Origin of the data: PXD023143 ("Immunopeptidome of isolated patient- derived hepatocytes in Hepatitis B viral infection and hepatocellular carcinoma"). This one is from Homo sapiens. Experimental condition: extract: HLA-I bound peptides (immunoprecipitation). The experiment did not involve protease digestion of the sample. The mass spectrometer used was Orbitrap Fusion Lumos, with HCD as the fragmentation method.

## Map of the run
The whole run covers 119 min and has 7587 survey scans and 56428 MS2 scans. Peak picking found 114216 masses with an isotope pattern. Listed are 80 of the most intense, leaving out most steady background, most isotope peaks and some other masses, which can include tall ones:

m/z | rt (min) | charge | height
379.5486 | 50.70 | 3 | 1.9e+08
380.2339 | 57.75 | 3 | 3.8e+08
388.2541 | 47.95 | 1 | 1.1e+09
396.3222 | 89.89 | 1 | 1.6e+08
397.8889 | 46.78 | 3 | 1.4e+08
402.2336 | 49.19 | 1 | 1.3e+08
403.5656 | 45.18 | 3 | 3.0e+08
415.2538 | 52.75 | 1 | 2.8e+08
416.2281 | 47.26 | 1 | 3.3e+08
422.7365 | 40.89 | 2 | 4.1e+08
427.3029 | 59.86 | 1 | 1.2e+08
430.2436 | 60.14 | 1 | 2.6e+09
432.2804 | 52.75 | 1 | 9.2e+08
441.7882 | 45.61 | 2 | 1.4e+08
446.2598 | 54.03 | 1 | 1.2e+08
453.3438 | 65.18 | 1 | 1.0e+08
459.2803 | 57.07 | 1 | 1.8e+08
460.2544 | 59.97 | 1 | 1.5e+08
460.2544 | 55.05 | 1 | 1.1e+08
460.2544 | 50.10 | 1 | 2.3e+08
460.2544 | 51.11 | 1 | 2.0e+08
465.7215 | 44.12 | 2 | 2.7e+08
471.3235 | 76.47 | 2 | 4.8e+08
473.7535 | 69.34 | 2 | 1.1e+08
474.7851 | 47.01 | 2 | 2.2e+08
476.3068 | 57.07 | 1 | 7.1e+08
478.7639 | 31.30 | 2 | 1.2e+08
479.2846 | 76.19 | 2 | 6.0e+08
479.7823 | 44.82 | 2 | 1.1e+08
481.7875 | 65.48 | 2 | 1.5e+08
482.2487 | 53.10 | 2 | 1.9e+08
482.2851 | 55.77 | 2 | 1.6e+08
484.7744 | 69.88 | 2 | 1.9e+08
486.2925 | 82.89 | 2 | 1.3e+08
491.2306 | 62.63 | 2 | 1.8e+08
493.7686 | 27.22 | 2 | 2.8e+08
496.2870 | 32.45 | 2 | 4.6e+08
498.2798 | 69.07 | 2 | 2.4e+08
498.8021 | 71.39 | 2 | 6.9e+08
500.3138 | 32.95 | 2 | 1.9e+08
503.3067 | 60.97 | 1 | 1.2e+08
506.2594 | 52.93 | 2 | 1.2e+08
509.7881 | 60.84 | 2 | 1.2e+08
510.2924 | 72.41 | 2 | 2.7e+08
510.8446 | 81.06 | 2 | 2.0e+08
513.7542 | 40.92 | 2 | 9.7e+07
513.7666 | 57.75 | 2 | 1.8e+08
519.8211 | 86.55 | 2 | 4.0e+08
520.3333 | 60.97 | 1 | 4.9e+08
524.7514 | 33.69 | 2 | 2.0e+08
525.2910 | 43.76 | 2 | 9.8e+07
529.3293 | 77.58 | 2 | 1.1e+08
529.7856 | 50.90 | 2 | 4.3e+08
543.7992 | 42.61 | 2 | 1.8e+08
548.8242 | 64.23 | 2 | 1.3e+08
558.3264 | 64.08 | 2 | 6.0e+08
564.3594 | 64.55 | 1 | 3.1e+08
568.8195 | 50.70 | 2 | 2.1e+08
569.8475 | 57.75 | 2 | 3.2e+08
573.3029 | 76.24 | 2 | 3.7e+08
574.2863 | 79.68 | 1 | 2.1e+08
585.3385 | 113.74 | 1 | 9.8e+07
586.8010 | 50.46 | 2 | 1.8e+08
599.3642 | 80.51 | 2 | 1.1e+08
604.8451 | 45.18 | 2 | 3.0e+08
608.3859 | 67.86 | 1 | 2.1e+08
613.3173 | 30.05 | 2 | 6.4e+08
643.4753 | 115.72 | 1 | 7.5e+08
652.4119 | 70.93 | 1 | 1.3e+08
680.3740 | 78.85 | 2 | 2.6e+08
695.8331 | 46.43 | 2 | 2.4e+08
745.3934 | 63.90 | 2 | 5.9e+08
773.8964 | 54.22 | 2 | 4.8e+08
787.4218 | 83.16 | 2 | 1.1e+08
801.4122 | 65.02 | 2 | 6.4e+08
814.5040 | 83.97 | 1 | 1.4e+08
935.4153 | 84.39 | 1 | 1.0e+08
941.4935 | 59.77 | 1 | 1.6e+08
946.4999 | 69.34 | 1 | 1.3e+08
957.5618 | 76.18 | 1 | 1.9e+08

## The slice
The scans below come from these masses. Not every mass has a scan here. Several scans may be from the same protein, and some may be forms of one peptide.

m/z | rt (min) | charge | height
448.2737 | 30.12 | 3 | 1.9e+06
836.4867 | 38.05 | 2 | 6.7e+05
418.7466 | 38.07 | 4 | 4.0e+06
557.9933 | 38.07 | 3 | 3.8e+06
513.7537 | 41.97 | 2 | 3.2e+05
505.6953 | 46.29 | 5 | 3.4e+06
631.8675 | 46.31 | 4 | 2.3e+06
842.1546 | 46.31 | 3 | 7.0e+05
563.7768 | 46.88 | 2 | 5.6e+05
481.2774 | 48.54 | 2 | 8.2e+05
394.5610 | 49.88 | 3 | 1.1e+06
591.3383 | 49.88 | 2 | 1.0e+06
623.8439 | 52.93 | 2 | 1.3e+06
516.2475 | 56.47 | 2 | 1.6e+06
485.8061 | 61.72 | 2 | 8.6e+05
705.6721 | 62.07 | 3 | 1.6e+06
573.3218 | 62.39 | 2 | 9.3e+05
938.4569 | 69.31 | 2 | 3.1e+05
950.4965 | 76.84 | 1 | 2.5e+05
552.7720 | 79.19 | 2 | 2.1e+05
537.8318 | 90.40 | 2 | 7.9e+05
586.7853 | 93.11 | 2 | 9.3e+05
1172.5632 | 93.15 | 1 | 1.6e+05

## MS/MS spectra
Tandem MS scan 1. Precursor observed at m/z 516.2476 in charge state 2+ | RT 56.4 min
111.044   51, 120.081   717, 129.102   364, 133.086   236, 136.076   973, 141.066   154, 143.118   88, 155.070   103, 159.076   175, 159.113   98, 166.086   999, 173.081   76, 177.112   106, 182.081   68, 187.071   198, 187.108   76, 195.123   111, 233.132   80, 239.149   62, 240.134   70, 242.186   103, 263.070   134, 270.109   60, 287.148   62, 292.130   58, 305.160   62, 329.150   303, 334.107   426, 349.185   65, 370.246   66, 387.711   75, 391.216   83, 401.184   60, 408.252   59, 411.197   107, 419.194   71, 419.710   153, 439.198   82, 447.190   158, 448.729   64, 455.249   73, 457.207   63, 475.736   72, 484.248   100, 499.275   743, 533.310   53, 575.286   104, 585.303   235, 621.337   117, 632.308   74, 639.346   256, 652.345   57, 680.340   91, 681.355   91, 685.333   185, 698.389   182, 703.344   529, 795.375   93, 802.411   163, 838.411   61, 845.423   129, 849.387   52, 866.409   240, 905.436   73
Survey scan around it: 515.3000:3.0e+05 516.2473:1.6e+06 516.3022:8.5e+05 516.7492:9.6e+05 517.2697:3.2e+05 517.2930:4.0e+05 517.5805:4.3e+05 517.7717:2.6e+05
Fragment annotation:
166.086 → y1
329.150 → y2
457.207 → y3
585.303 → y4
698.389 → y5
845.423 → y6
187.071 → b2
334.107 → b3
447.190 → b4
575.286 → b5
703.344 → b6
866.409 → b7
439.198 → y3-H2O
681.355 → y5-NH3
270.109 → b3-CH4SO
639.346 → b6-CH4SO
685.333 → b6-H2O
802.411 → b7-CH4SO
849.387 → b7-NH3
159.076 → a2
419.194 → a4
838.411 → a7
484.248 → parent-CH4SO++
242.186 → internal LK
263.070 → internal DM[Oxidation]
292.130 → internal QY
370.246 → internal LKQ
533.310 → internal LKQY
120.081 → imm(F)
136.076 → imm(Y)
Candidate: ADM[Oxidation]LKQYF (firm)

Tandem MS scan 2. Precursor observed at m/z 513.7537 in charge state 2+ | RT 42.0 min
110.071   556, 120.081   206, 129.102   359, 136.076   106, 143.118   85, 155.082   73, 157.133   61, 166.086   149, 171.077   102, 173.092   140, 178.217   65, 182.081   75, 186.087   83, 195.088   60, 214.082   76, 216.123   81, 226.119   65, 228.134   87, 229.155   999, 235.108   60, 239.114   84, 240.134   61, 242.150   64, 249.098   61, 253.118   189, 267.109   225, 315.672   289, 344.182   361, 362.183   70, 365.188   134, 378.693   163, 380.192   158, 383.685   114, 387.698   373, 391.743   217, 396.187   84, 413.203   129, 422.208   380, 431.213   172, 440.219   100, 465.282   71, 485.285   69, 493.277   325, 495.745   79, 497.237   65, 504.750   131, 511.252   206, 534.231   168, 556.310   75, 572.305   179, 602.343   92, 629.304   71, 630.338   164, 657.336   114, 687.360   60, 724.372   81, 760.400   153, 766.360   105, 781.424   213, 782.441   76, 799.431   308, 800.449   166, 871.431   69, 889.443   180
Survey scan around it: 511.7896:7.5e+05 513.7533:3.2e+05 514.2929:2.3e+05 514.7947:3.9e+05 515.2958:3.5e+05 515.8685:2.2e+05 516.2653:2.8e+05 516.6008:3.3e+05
Fragment annotation:
166.086 → y1
253.118 → y2
534.231 → y5
760.400 → y7
889.443 → y8
267.109 → b2
380.192 → b3
493.277 → b4
630.338 → b5
315.672 → b5++
687.360 → b6
344.182 → b6++
387.698 → b7++
431.213 → b8++
235.108 → y2-H2O
629.304 → y6-H2O
871.431 → y8-H2O
249.098 → b2-H2O
362.183 → b3-H2O
378.693 → b7-H2O++
422.208 → b8-H2O++
239.114 → a2
465.282 → a4
602.343 → a5
504.750 → parent-H2O++
195.088 → internal HG
110.071 → imm(H)
120.081 → imm(F)
Candidate: HELIHGSSF (firm)

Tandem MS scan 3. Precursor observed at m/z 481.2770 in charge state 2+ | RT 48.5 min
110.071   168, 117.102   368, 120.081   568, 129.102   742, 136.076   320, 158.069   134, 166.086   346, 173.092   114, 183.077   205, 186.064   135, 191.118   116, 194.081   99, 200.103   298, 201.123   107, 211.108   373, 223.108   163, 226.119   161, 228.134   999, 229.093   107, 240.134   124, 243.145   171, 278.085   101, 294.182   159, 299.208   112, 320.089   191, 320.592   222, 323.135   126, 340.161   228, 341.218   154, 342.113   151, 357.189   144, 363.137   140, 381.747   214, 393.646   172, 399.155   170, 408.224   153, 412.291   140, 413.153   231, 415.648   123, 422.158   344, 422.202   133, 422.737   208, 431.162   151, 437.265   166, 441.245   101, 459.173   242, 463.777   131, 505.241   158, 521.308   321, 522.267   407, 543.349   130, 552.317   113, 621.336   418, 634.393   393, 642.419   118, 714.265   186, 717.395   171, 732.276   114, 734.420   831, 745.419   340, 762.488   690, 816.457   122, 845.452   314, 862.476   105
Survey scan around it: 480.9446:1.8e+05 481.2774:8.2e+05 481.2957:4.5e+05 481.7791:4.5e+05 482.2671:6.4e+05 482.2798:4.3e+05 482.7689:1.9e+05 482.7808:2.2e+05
Fragment annotation:
166.086 → y1
294.182 → y2
408.224 → y3
522.267 → y4
621.336 → y5
734.420 → y6
862.476 → y7
228.134 → b2
341.218 → b3
505.241 → y4-NH3
717.395 → y6-NH3
845.452 → y7-NH3
211.108 → b2-NH3
357.189 → internal NNK
441.245 → internal IVNN
120.081 → imm(F)
Candidate: VQIVNNKF (firm)

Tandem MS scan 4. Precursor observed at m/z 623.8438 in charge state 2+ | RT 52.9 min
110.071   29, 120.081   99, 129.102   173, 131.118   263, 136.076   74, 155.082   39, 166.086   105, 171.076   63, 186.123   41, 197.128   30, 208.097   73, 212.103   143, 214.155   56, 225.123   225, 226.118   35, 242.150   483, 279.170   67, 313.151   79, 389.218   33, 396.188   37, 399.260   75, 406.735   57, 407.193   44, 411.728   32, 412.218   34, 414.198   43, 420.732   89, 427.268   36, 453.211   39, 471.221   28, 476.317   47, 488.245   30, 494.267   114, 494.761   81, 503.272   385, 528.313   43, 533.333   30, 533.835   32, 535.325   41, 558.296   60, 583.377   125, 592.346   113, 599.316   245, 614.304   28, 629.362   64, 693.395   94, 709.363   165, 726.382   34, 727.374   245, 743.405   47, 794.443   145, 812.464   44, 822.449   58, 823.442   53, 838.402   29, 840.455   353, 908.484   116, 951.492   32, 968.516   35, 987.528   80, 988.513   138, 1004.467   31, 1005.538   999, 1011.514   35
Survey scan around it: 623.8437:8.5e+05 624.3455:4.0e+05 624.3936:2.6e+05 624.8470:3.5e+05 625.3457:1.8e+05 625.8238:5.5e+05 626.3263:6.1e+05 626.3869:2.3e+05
Fragment annotation:
166.086 → y1
279.170 → y2
535.325 → y4
592.346 → y5
693.395 → y6
794.443 → y7
908.484 → y8
1005.538 → y9
503.272 → y9++
242.150 → b2
840.455 → b8
420.732 → b8++
968.516 → b9
389.218 → y3-H2O
987.528 → y9-H2O
988.513 → y9-NH3
494.267 → y9-H2O++
494.761 → y9-NH3++
558.296 → y10-H2O++
225.123 → b2-NH3
822.449 → b8-H2O
411.728 → b8-H2O++
412.218 → b8-NH3++
951.492 → b9-NH3
214.155 → a2
812.464 → a8
186.123 → internal GK
212.103 → internal PN
226.118 → internal QP
313.151 → internal PNT
414.198 → internal PNTT
427.268 → internal GKQL
471.221 → internal PNTTG
599.316 → internal PNTTGK
120.081 → imm(F)
Candidate: IQPNTTGKQLF (firm)

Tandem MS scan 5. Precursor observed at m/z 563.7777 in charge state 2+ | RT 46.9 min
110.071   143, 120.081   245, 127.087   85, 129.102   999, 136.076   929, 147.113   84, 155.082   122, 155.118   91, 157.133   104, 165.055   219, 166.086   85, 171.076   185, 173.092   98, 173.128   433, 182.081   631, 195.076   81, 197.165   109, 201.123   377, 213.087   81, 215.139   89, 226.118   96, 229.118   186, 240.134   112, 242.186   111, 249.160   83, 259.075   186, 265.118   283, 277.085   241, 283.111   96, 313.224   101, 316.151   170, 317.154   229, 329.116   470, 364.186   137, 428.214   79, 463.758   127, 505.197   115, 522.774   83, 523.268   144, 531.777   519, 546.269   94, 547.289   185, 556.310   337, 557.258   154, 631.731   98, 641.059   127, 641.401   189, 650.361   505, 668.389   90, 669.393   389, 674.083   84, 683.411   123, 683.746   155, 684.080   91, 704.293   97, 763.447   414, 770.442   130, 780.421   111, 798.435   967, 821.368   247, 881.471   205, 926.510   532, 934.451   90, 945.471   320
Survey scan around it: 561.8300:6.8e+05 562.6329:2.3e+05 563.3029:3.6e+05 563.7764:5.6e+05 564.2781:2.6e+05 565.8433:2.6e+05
Fragment annotation:
182.081 → y1
329.116 → y2
242.186 → b2
313.224 → b3
556.310 → b5
669.393 → b6
798.435 → b7
945.471 → b8
265.118 → y2-CH4SO
821.368 → y7-CH4SO
934.451 → y8-CH4SO
780.421 → b7-H2O
881.471 → b8-CH4SO
641.401 → a6
770.442 → a7
531.777 → parent-CH4SO++
428.214 → internal IAQD
505.197 → internal DLEM[Oxidation]
136.076 → imm(Y)
Candidate: KIAQDLEM[Oxidation]Y (firm)

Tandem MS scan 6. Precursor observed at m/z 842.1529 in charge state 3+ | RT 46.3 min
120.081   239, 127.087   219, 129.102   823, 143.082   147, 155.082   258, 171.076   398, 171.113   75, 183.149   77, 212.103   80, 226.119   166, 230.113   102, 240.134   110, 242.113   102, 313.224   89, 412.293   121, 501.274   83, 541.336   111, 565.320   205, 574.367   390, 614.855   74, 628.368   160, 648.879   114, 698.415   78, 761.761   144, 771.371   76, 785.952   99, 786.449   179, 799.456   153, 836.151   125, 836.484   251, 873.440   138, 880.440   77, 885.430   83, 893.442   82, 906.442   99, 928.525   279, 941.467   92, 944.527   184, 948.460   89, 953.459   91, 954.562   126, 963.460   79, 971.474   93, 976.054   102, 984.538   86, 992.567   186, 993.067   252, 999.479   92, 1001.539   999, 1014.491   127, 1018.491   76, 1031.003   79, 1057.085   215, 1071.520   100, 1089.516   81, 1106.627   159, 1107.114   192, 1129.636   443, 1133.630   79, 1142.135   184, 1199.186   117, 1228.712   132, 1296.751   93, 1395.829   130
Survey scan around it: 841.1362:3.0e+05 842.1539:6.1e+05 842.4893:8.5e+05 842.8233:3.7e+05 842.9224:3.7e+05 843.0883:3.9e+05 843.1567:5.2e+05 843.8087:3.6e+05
Fragment annotation:
574.367 → y5
786.449 → y7
944.527 → y9
1001.539 → y10
501.274 → y10++
1129.636 → y11
565.320 → y11++
1228.712 → y12
614.855 → y12++
785.952 → y15++
928.525 → y18++
992.567 → y19++
1057.085 → y20++
1106.627 → y21++
1142.135 → y22++
761.761 → y22+++
799.456 → y23+++
313.224 → b3
412.293 → b4
541.336 → b5
954.562 → b9
1296.751 → b12
648.879 → b12++
1395.829 → b13
698.415 → b13++
976.054 → b19++
129.102 → y1-H2O
1133.630 → y22-NH3++
836.151 → parent-H2O+++
836.484 → parent-NH3+++
127.087 → internal GP-CO
155.082 → internal GP
171.113 → internal AV
212.103 → internal TQ-H2O
230.113 → internal TQ
993.067 → y19++ isotope
Candidate: KLAVEKGIDLTQVKGTGPDGRITK (firm)

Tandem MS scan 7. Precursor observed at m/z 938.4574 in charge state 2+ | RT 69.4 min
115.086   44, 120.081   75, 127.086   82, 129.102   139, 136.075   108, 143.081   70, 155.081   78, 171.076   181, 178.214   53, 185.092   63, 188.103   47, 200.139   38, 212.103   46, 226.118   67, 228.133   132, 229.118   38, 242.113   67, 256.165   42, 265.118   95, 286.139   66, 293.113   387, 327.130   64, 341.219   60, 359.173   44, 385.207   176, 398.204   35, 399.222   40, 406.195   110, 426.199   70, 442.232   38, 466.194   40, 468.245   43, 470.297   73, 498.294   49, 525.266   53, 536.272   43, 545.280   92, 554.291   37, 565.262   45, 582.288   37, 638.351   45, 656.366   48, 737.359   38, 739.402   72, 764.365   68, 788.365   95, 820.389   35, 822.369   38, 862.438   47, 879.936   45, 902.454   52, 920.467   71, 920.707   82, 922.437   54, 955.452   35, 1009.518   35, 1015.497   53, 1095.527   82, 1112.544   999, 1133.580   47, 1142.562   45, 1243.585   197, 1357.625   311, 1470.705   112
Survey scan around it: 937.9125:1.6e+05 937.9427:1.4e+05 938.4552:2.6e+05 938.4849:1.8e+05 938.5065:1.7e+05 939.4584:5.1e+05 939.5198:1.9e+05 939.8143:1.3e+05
Fragment annotation: no ion series assigned
Candidate: unassigned

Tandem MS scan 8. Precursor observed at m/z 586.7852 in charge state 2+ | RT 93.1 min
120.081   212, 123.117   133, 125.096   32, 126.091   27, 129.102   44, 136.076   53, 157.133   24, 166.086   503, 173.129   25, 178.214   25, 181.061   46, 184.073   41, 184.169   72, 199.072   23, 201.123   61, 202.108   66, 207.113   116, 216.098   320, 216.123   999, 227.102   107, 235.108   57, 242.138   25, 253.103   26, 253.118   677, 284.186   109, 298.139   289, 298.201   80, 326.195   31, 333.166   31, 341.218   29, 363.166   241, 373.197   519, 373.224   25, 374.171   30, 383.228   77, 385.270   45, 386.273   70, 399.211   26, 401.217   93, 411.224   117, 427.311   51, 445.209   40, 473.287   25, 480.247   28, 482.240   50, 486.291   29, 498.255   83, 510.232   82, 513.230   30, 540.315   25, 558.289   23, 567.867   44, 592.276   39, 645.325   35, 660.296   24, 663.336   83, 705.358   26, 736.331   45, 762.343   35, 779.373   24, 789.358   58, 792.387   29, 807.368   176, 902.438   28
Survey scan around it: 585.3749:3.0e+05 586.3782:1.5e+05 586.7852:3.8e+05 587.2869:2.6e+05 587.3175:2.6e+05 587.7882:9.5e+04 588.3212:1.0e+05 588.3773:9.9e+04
Fragment annotation:
166.086 → y1
253.118 → y2
663.336 → y6
216.098 → b2
363.166 → b3
510.232 → b4
736.331 → b6
807.368 → b7
235.108 → y2-H2O
645.325 → y6-H2O
792.387 → y7-H2O
199.072 → b2-NH3
789.358 → b7-H2O
902.438 → b8-H2O
482.240 → a4
779.373 → a7
298.139 → internal PEA
374.171 → internal FPE
411.224 → internal PEAI
445.209 → internal FPEA
498.255 → internal PEAIS
120.081 → imm(F)
Candidate: SQFFPEAISF (firm)

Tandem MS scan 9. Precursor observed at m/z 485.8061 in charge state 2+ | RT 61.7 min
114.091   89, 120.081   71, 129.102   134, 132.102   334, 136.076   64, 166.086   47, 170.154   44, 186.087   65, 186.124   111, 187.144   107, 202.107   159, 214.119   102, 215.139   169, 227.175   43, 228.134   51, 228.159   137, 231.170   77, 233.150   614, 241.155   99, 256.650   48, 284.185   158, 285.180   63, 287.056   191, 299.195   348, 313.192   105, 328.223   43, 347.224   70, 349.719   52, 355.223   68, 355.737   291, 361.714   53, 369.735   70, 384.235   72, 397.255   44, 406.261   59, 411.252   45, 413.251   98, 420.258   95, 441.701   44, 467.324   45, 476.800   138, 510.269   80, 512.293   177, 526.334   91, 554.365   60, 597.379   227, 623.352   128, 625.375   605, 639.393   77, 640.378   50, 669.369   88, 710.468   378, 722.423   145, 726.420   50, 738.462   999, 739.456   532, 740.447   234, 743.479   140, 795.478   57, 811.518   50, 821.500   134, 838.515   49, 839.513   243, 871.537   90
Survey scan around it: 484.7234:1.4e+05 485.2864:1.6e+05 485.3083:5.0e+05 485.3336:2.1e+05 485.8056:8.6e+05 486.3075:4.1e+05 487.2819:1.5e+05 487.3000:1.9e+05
Fragment annotation:
132.102 → y1
233.150 → y2
743.479 → y6
871.537 → y7
228.134 → b2
384.235 → b3
512.293 → b4
256.650 → b4++
625.375 → b5
313.192 → b5++
738.462 → b6
369.735 → b6++
839.513 → b7
420.258 → b7++
114.091 → y1-H2O
215.139 → y2-H2O
328.223 → y3-H2O
821.500 → b7-H2O
411.252 → b7-H2O++
597.379 → a5
710.468 → a6
811.518 → a7
476.800 → parent-H2O++
227.175 → internal LL
Candidate: VQRQLLTL (firm)

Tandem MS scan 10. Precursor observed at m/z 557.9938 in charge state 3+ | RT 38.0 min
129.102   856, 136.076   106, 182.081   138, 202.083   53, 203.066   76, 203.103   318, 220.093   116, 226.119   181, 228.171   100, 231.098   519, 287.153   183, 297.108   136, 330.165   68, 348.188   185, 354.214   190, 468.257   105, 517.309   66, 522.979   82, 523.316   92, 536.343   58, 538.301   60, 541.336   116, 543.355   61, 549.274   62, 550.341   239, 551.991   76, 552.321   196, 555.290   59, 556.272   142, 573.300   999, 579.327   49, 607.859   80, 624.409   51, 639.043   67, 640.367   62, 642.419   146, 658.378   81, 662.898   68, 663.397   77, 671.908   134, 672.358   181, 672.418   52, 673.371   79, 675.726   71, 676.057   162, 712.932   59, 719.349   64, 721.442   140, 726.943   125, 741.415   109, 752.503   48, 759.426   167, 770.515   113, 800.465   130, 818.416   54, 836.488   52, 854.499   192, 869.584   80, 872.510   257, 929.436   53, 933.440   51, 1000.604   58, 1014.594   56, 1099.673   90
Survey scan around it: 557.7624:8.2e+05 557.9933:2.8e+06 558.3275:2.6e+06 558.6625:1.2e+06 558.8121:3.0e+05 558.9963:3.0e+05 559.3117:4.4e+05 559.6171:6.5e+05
Fragment annotation:
220.093 → y2
348.188 → y3
573.300 → y5
287.153 → y5++
800.465 → y7
1014.594 → y9
607.859 → y11++
671.908 → y12++
721.442 → y13++
231.098 → b2
330.165 → b3
658.378 → b6
759.426 → b7
872.510 → b8
1000.604 → b9
1099.673 → b10
550.341 → b10++
662.898 → b12++
726.943 → b13++
202.083 → y2-H2O
203.066 → y2-NH3
555.290 → y5-H2O
556.272 → y5-NH3
663.397 → y12-NH3++
712.932 → y13-NH3++
640.367 → b6-H2O
741.415 → b7-H2O
854.499 → b8-H2O
541.336 → b10-H2O++
203.103 → a2
551.991 → parent-H2O+++
552.321 → parent-NH3+++
836.488 → parent++
226.119 → internal PQ
228.171 → internal VK
354.214 → internal PQK
468.257 → internal PQKN
Candidate: TEVKTVTIKVPQKNS (firm)

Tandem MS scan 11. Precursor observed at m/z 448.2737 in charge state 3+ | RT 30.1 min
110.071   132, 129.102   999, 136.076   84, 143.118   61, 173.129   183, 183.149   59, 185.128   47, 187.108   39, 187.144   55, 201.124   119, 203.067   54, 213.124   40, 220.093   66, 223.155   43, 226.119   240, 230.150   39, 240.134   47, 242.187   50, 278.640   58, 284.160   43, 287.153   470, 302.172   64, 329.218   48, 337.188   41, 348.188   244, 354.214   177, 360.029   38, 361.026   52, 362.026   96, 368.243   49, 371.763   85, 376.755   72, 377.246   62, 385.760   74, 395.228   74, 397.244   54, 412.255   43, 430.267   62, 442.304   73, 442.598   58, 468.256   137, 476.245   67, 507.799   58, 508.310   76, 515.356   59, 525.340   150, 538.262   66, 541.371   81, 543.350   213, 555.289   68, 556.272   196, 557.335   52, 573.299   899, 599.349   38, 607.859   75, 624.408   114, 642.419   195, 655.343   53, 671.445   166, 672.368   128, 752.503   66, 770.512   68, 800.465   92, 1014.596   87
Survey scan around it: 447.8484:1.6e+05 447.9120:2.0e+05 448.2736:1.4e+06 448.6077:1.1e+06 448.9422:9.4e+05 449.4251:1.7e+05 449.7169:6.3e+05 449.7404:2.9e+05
Compared with scan 10, this peptide measures about 329.16 Da lighter. Recurring here: that scan's y2, y3, y5, y5++, y7, y9 and y11++. Shifted by that mass: that scan's b6 to 329.218 (b3 here), b7 to 430.267 (b4 here), b8 to 543.350 (b5 here), b9 to 671.445 (b6 here), b10 to 770.512 (b7 here).
Fragment annotation:
220.093 → y2
348.188 → y3
476.245 → y4
573.299 → y5
287.153 → y5++
672.368 → y6
800.465 → y7
1014.596 → y9
507.799 → y9++
557.335 → y10++
607.859 → y11++
230.150 → b2
329.218 → b3
430.267 → b4
543.350 → b5
671.445 → b6
770.512 → b7
385.760 → b7++
203.067 → y2-NH3
555.289 → y5-H2O
556.272 → y5-NH3
278.640 → y5-NH3++
655.343 → y6-NH3
599.349 → y11-NH3++
213.124 → b2-NH3
412.255 → b4-H2O
525.340 → b5-H2O
752.503 → b7-H2O
376.755 → b7-H2O++
377.246 → b7-NH3++
515.356 → a5
442.598 → parent-NH3+++
173.129 → internal TV-CO
201.124 → internal TV
226.119 → internal PQ
242.187 → internal IK
284.160 → internal TVT-H2O
302.172 → internal TVT
354.214 → internal PQK
442.304 → internal VTIK
468.256 → internal PQKN
Candidate: KTVTIKVPQKNS (firm)

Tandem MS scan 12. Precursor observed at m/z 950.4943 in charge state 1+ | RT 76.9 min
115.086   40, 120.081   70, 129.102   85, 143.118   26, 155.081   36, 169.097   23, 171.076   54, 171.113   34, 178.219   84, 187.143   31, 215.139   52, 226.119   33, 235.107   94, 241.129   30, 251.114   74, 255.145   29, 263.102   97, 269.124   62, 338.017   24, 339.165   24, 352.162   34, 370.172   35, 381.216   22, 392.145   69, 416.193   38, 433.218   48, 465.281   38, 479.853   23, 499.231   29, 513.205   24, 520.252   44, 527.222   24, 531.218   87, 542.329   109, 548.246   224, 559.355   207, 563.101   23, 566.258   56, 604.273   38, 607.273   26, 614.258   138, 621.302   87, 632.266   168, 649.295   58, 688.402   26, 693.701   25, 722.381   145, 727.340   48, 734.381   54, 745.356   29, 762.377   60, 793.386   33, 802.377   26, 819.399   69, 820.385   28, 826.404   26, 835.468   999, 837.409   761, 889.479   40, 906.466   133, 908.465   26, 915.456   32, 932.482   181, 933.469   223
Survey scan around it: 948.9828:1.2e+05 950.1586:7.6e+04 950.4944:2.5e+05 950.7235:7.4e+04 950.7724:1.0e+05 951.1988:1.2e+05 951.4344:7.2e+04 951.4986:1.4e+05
Fragment annotation:
559.355 → y5
688.402 → y6
835.468 → y7
263.102 → b2
392.145 → b3
548.246 → b4
649.295 → b5
762.377 → b6
819.399 → b7
171.113 → y2-H2O
542.329 → y5-NH3
531.218 → b4-NH3
632.266 → b5-NH3
745.356 → b6-NH3
802.377 → b7-NH3
235.107 → a2
520.252 → a4
621.302 → a5
734.381 → a6
932.482 → parent-H2O
933.469 → parent-NH3
187.143 → internal TL-CO
215.139 → internal TL
433.218 → internal FER
120.081 → imm(F)
Candidate: DFERTLGL (firm)

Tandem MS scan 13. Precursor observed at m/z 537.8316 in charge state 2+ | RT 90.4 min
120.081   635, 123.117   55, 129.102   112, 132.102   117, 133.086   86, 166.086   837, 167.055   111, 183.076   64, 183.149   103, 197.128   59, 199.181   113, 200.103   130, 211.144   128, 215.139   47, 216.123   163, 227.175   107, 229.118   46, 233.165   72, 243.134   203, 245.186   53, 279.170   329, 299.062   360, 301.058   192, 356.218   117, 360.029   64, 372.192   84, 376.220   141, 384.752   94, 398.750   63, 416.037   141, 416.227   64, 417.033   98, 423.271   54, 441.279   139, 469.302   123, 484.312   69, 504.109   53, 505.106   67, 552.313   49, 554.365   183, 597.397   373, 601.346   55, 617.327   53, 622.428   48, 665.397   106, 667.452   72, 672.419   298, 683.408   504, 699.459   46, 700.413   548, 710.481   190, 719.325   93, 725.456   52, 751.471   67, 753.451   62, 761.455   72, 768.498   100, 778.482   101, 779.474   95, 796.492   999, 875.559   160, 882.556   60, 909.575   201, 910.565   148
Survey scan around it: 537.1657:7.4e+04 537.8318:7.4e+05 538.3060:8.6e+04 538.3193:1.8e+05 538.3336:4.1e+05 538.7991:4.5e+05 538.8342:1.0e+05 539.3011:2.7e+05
Fragment annotation:
166.086 → y1
279.170 → y2
875.559 → y7
200.103 → b2
441.279 → b4
554.365 → b5
683.408 → b6
796.492 → b7
398.750 → b7++
909.575 → b8
183.076 → b2-NH3
423.271 → b4-H2O
665.397 → b6-H2O
778.482 → b7-H2O
768.498 → a7
199.181 → internal LL-CO
215.139 → internal LE-CO
227.175 → internal LL
243.134 → internal LE
356.218 → internal LLE
469.302 → internal LLEL
484.312 → internal KLLE
120.081 → imm(F)
Candidate: AQKLLELLF (firm)

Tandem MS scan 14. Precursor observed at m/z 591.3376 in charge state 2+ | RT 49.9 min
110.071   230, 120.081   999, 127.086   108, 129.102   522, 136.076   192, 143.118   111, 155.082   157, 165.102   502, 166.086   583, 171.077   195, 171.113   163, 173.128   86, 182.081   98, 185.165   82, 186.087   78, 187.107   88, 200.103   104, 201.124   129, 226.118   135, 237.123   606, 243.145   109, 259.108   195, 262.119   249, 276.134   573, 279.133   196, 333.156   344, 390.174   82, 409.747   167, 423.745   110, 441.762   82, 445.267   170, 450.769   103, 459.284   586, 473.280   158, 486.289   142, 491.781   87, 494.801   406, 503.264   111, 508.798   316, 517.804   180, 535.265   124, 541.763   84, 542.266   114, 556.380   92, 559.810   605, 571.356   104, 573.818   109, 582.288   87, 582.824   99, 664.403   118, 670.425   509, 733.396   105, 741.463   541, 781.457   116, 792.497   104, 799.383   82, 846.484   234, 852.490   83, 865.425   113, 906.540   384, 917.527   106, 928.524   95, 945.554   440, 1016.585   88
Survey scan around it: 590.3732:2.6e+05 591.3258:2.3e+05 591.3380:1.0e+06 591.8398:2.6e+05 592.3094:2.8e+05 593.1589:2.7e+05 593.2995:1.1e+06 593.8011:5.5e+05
Fragment annotation:
166.086 → y1
237.123 → y2
664.403 → y6
792.497 → y7
906.540 → y8
517.804 → y9++
276.134 → b2
390.174 → b3
733.396 → b6
846.484 → b7
423.745 → b7++
945.554 → b8
473.280 → b8++
1016.585 → b9
508.798 → b9++
259.108 → b2-NH3
928.524 → b8-NH3
582.824 → parent-NH3++
143.118 → internal VA-CO
171.113 → internal VA
173.128 → internal SL-CO
201.124 → internal SL
243.145 → internal NK
120.081 → imm(F)
Candidate: FQNKKSLVAF (firm)

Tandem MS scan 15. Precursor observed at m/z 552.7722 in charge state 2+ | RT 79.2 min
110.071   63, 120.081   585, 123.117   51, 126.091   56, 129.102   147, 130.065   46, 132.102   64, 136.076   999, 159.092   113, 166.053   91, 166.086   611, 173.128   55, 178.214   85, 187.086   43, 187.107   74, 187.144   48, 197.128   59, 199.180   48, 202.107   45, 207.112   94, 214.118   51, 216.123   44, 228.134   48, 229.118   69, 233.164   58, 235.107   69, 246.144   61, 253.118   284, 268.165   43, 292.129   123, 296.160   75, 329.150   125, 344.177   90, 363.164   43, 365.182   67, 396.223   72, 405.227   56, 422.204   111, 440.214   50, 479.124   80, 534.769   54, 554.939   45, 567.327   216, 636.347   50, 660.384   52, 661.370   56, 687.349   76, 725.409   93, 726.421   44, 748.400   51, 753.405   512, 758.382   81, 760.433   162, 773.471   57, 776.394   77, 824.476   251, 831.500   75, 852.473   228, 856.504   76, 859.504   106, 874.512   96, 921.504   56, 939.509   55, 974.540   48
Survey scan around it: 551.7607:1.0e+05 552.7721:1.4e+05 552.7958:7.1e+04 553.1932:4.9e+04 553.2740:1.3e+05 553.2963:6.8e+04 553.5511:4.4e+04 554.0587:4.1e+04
Fragment annotation:
166.086 → y1
329.150 → y2
292.129 → b2
776.394 → b8
687.349 → b7-H2O
758.382 → b8-H2O
748.400 → a8
214.118 → internal VGG
120.081 → imm(F)
136.076 → imm(Y)
Candidate: YQVGGVTAYF (good)
Looks chimeric with: RELPAWVSF, 2+, precursor 552.80. Ions: y2 253.118, b5 567.327, b6 753.405, b7 852.473, b8 939.509

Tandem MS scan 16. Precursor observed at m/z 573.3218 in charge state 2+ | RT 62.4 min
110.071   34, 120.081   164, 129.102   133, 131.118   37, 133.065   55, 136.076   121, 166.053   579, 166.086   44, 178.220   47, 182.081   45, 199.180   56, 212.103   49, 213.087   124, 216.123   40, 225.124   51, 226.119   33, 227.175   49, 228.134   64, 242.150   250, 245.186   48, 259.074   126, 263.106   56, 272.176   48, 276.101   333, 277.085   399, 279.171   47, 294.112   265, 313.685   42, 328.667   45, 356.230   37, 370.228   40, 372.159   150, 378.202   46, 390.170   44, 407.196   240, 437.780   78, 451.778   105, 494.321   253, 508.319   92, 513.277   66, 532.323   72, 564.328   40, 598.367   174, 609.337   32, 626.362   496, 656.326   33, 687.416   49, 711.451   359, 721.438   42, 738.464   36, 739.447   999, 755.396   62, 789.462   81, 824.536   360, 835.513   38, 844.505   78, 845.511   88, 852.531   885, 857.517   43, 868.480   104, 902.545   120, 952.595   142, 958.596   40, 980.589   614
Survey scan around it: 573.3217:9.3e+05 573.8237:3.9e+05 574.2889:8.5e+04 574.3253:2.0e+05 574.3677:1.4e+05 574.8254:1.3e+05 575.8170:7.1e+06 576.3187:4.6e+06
Fragment annotation:
166.053 → y1
294.112 → y2
407.196 → y3
513.277 → b4
626.362 → b5
313.685 → b5++
739.447 → b6
370.228 → b6++
852.531 → b7
980.589 → b8
276.101 → y2-H2O
277.085 → y2-NH3
390.170 → y3-NH3
609.337 → b5-NH3
721.438 → b6-H2O
598.367 → a5
711.451 → a6
824.536 → a7
952.595 → a8
199.180 → internal LI-CO
227.175 → internal LI
228.134 → internal IN
242.150 → internal LQ
Candidate: ERINLILQM[Oxidation] (good)

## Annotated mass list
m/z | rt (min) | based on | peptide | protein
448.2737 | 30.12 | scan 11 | KTVTIKVPQKNS | ALDH1B1
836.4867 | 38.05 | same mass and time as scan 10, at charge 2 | TEVKTVTIKVPQKNS | ALDH1B1
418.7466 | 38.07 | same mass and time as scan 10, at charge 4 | TEVKTVTIKVPQKNS | ALDH1B1
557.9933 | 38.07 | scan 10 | TEVKTVTIKVPQKNS | ALDH1B1
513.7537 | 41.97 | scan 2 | HELIHGSSF | GNE
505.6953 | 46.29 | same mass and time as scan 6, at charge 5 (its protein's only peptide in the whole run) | KLAVEKGIDLTQVKGTGPDGRITK | DLAT (rests on one peptide)
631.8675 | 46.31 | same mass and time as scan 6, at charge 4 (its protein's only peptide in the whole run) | KLAVEKGIDLTQVKGTGPDGRITK | DLAT (rests on one peptide)
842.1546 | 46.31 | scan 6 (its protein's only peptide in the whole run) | KLAVEKGIDLTQVKGTGPDGRITK | DLAT (rests on one peptide)
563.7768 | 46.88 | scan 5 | KIAQDLEM[Oxidation]Y | EZR (or a close relative)
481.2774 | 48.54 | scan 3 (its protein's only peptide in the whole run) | VQIVNNKF | PTOV1 (rests on one peptide)
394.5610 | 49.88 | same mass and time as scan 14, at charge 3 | FQNKKSLVAF | RPA2
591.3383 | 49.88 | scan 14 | FQNKKSLVAF | RPA2
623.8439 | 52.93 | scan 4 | IQPNTTGKQLF | EZR (or a close relative)
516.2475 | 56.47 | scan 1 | ADM[Oxidation]LKQYF | DLC1
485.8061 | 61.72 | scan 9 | VQRQLLTL | EZR
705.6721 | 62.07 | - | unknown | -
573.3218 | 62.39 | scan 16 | ERINLILQM[Oxidation] | GNE
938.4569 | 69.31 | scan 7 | unknown | -
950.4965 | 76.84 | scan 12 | DFERTLGL | DUSP6 (or a close relative)
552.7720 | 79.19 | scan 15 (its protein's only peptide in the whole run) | YQVGGVTAYF | SLC25A28 (rests on one peptide)
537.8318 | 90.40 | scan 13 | AQKLLELLF | TMEM53
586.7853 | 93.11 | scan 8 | SQFFPEAISF | DUSP6 (or a close relative)
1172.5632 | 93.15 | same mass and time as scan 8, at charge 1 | SQFFPEAISF | DUSP6 (or a close relative)

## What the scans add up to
- Scans 2 and 16: 2 peptides of Bifunctional UDP-N-acetylglucosamine 2-epimerase/N-acetylmannosamine kinase (GNE, Q9Y223). These scans cover residues 444-452 and 554-562 of its 722 residues.
- Scans 4, 5 and 9: 3 peptides of Ezrin (EZR, P15311). These scans cover residues 20-30, 193-201 and 527-534 of its 586 residues. 2 of the peptides could also come from a close relative.
- Scans 8 and 12: 2 peptides of Dual specificity protein phosphatase 6 (DUSP6, Q16828). These scans cover residues 269-278 and 342-349 of its 381 residues. Each could also come from a close relative.
- Scans 10 and 11: 2 peptides of Aldehyde dehydrogenase X, mitochondrial (ALDH1B1, P30837). These scans cover residues 503-517 of its 517 residues.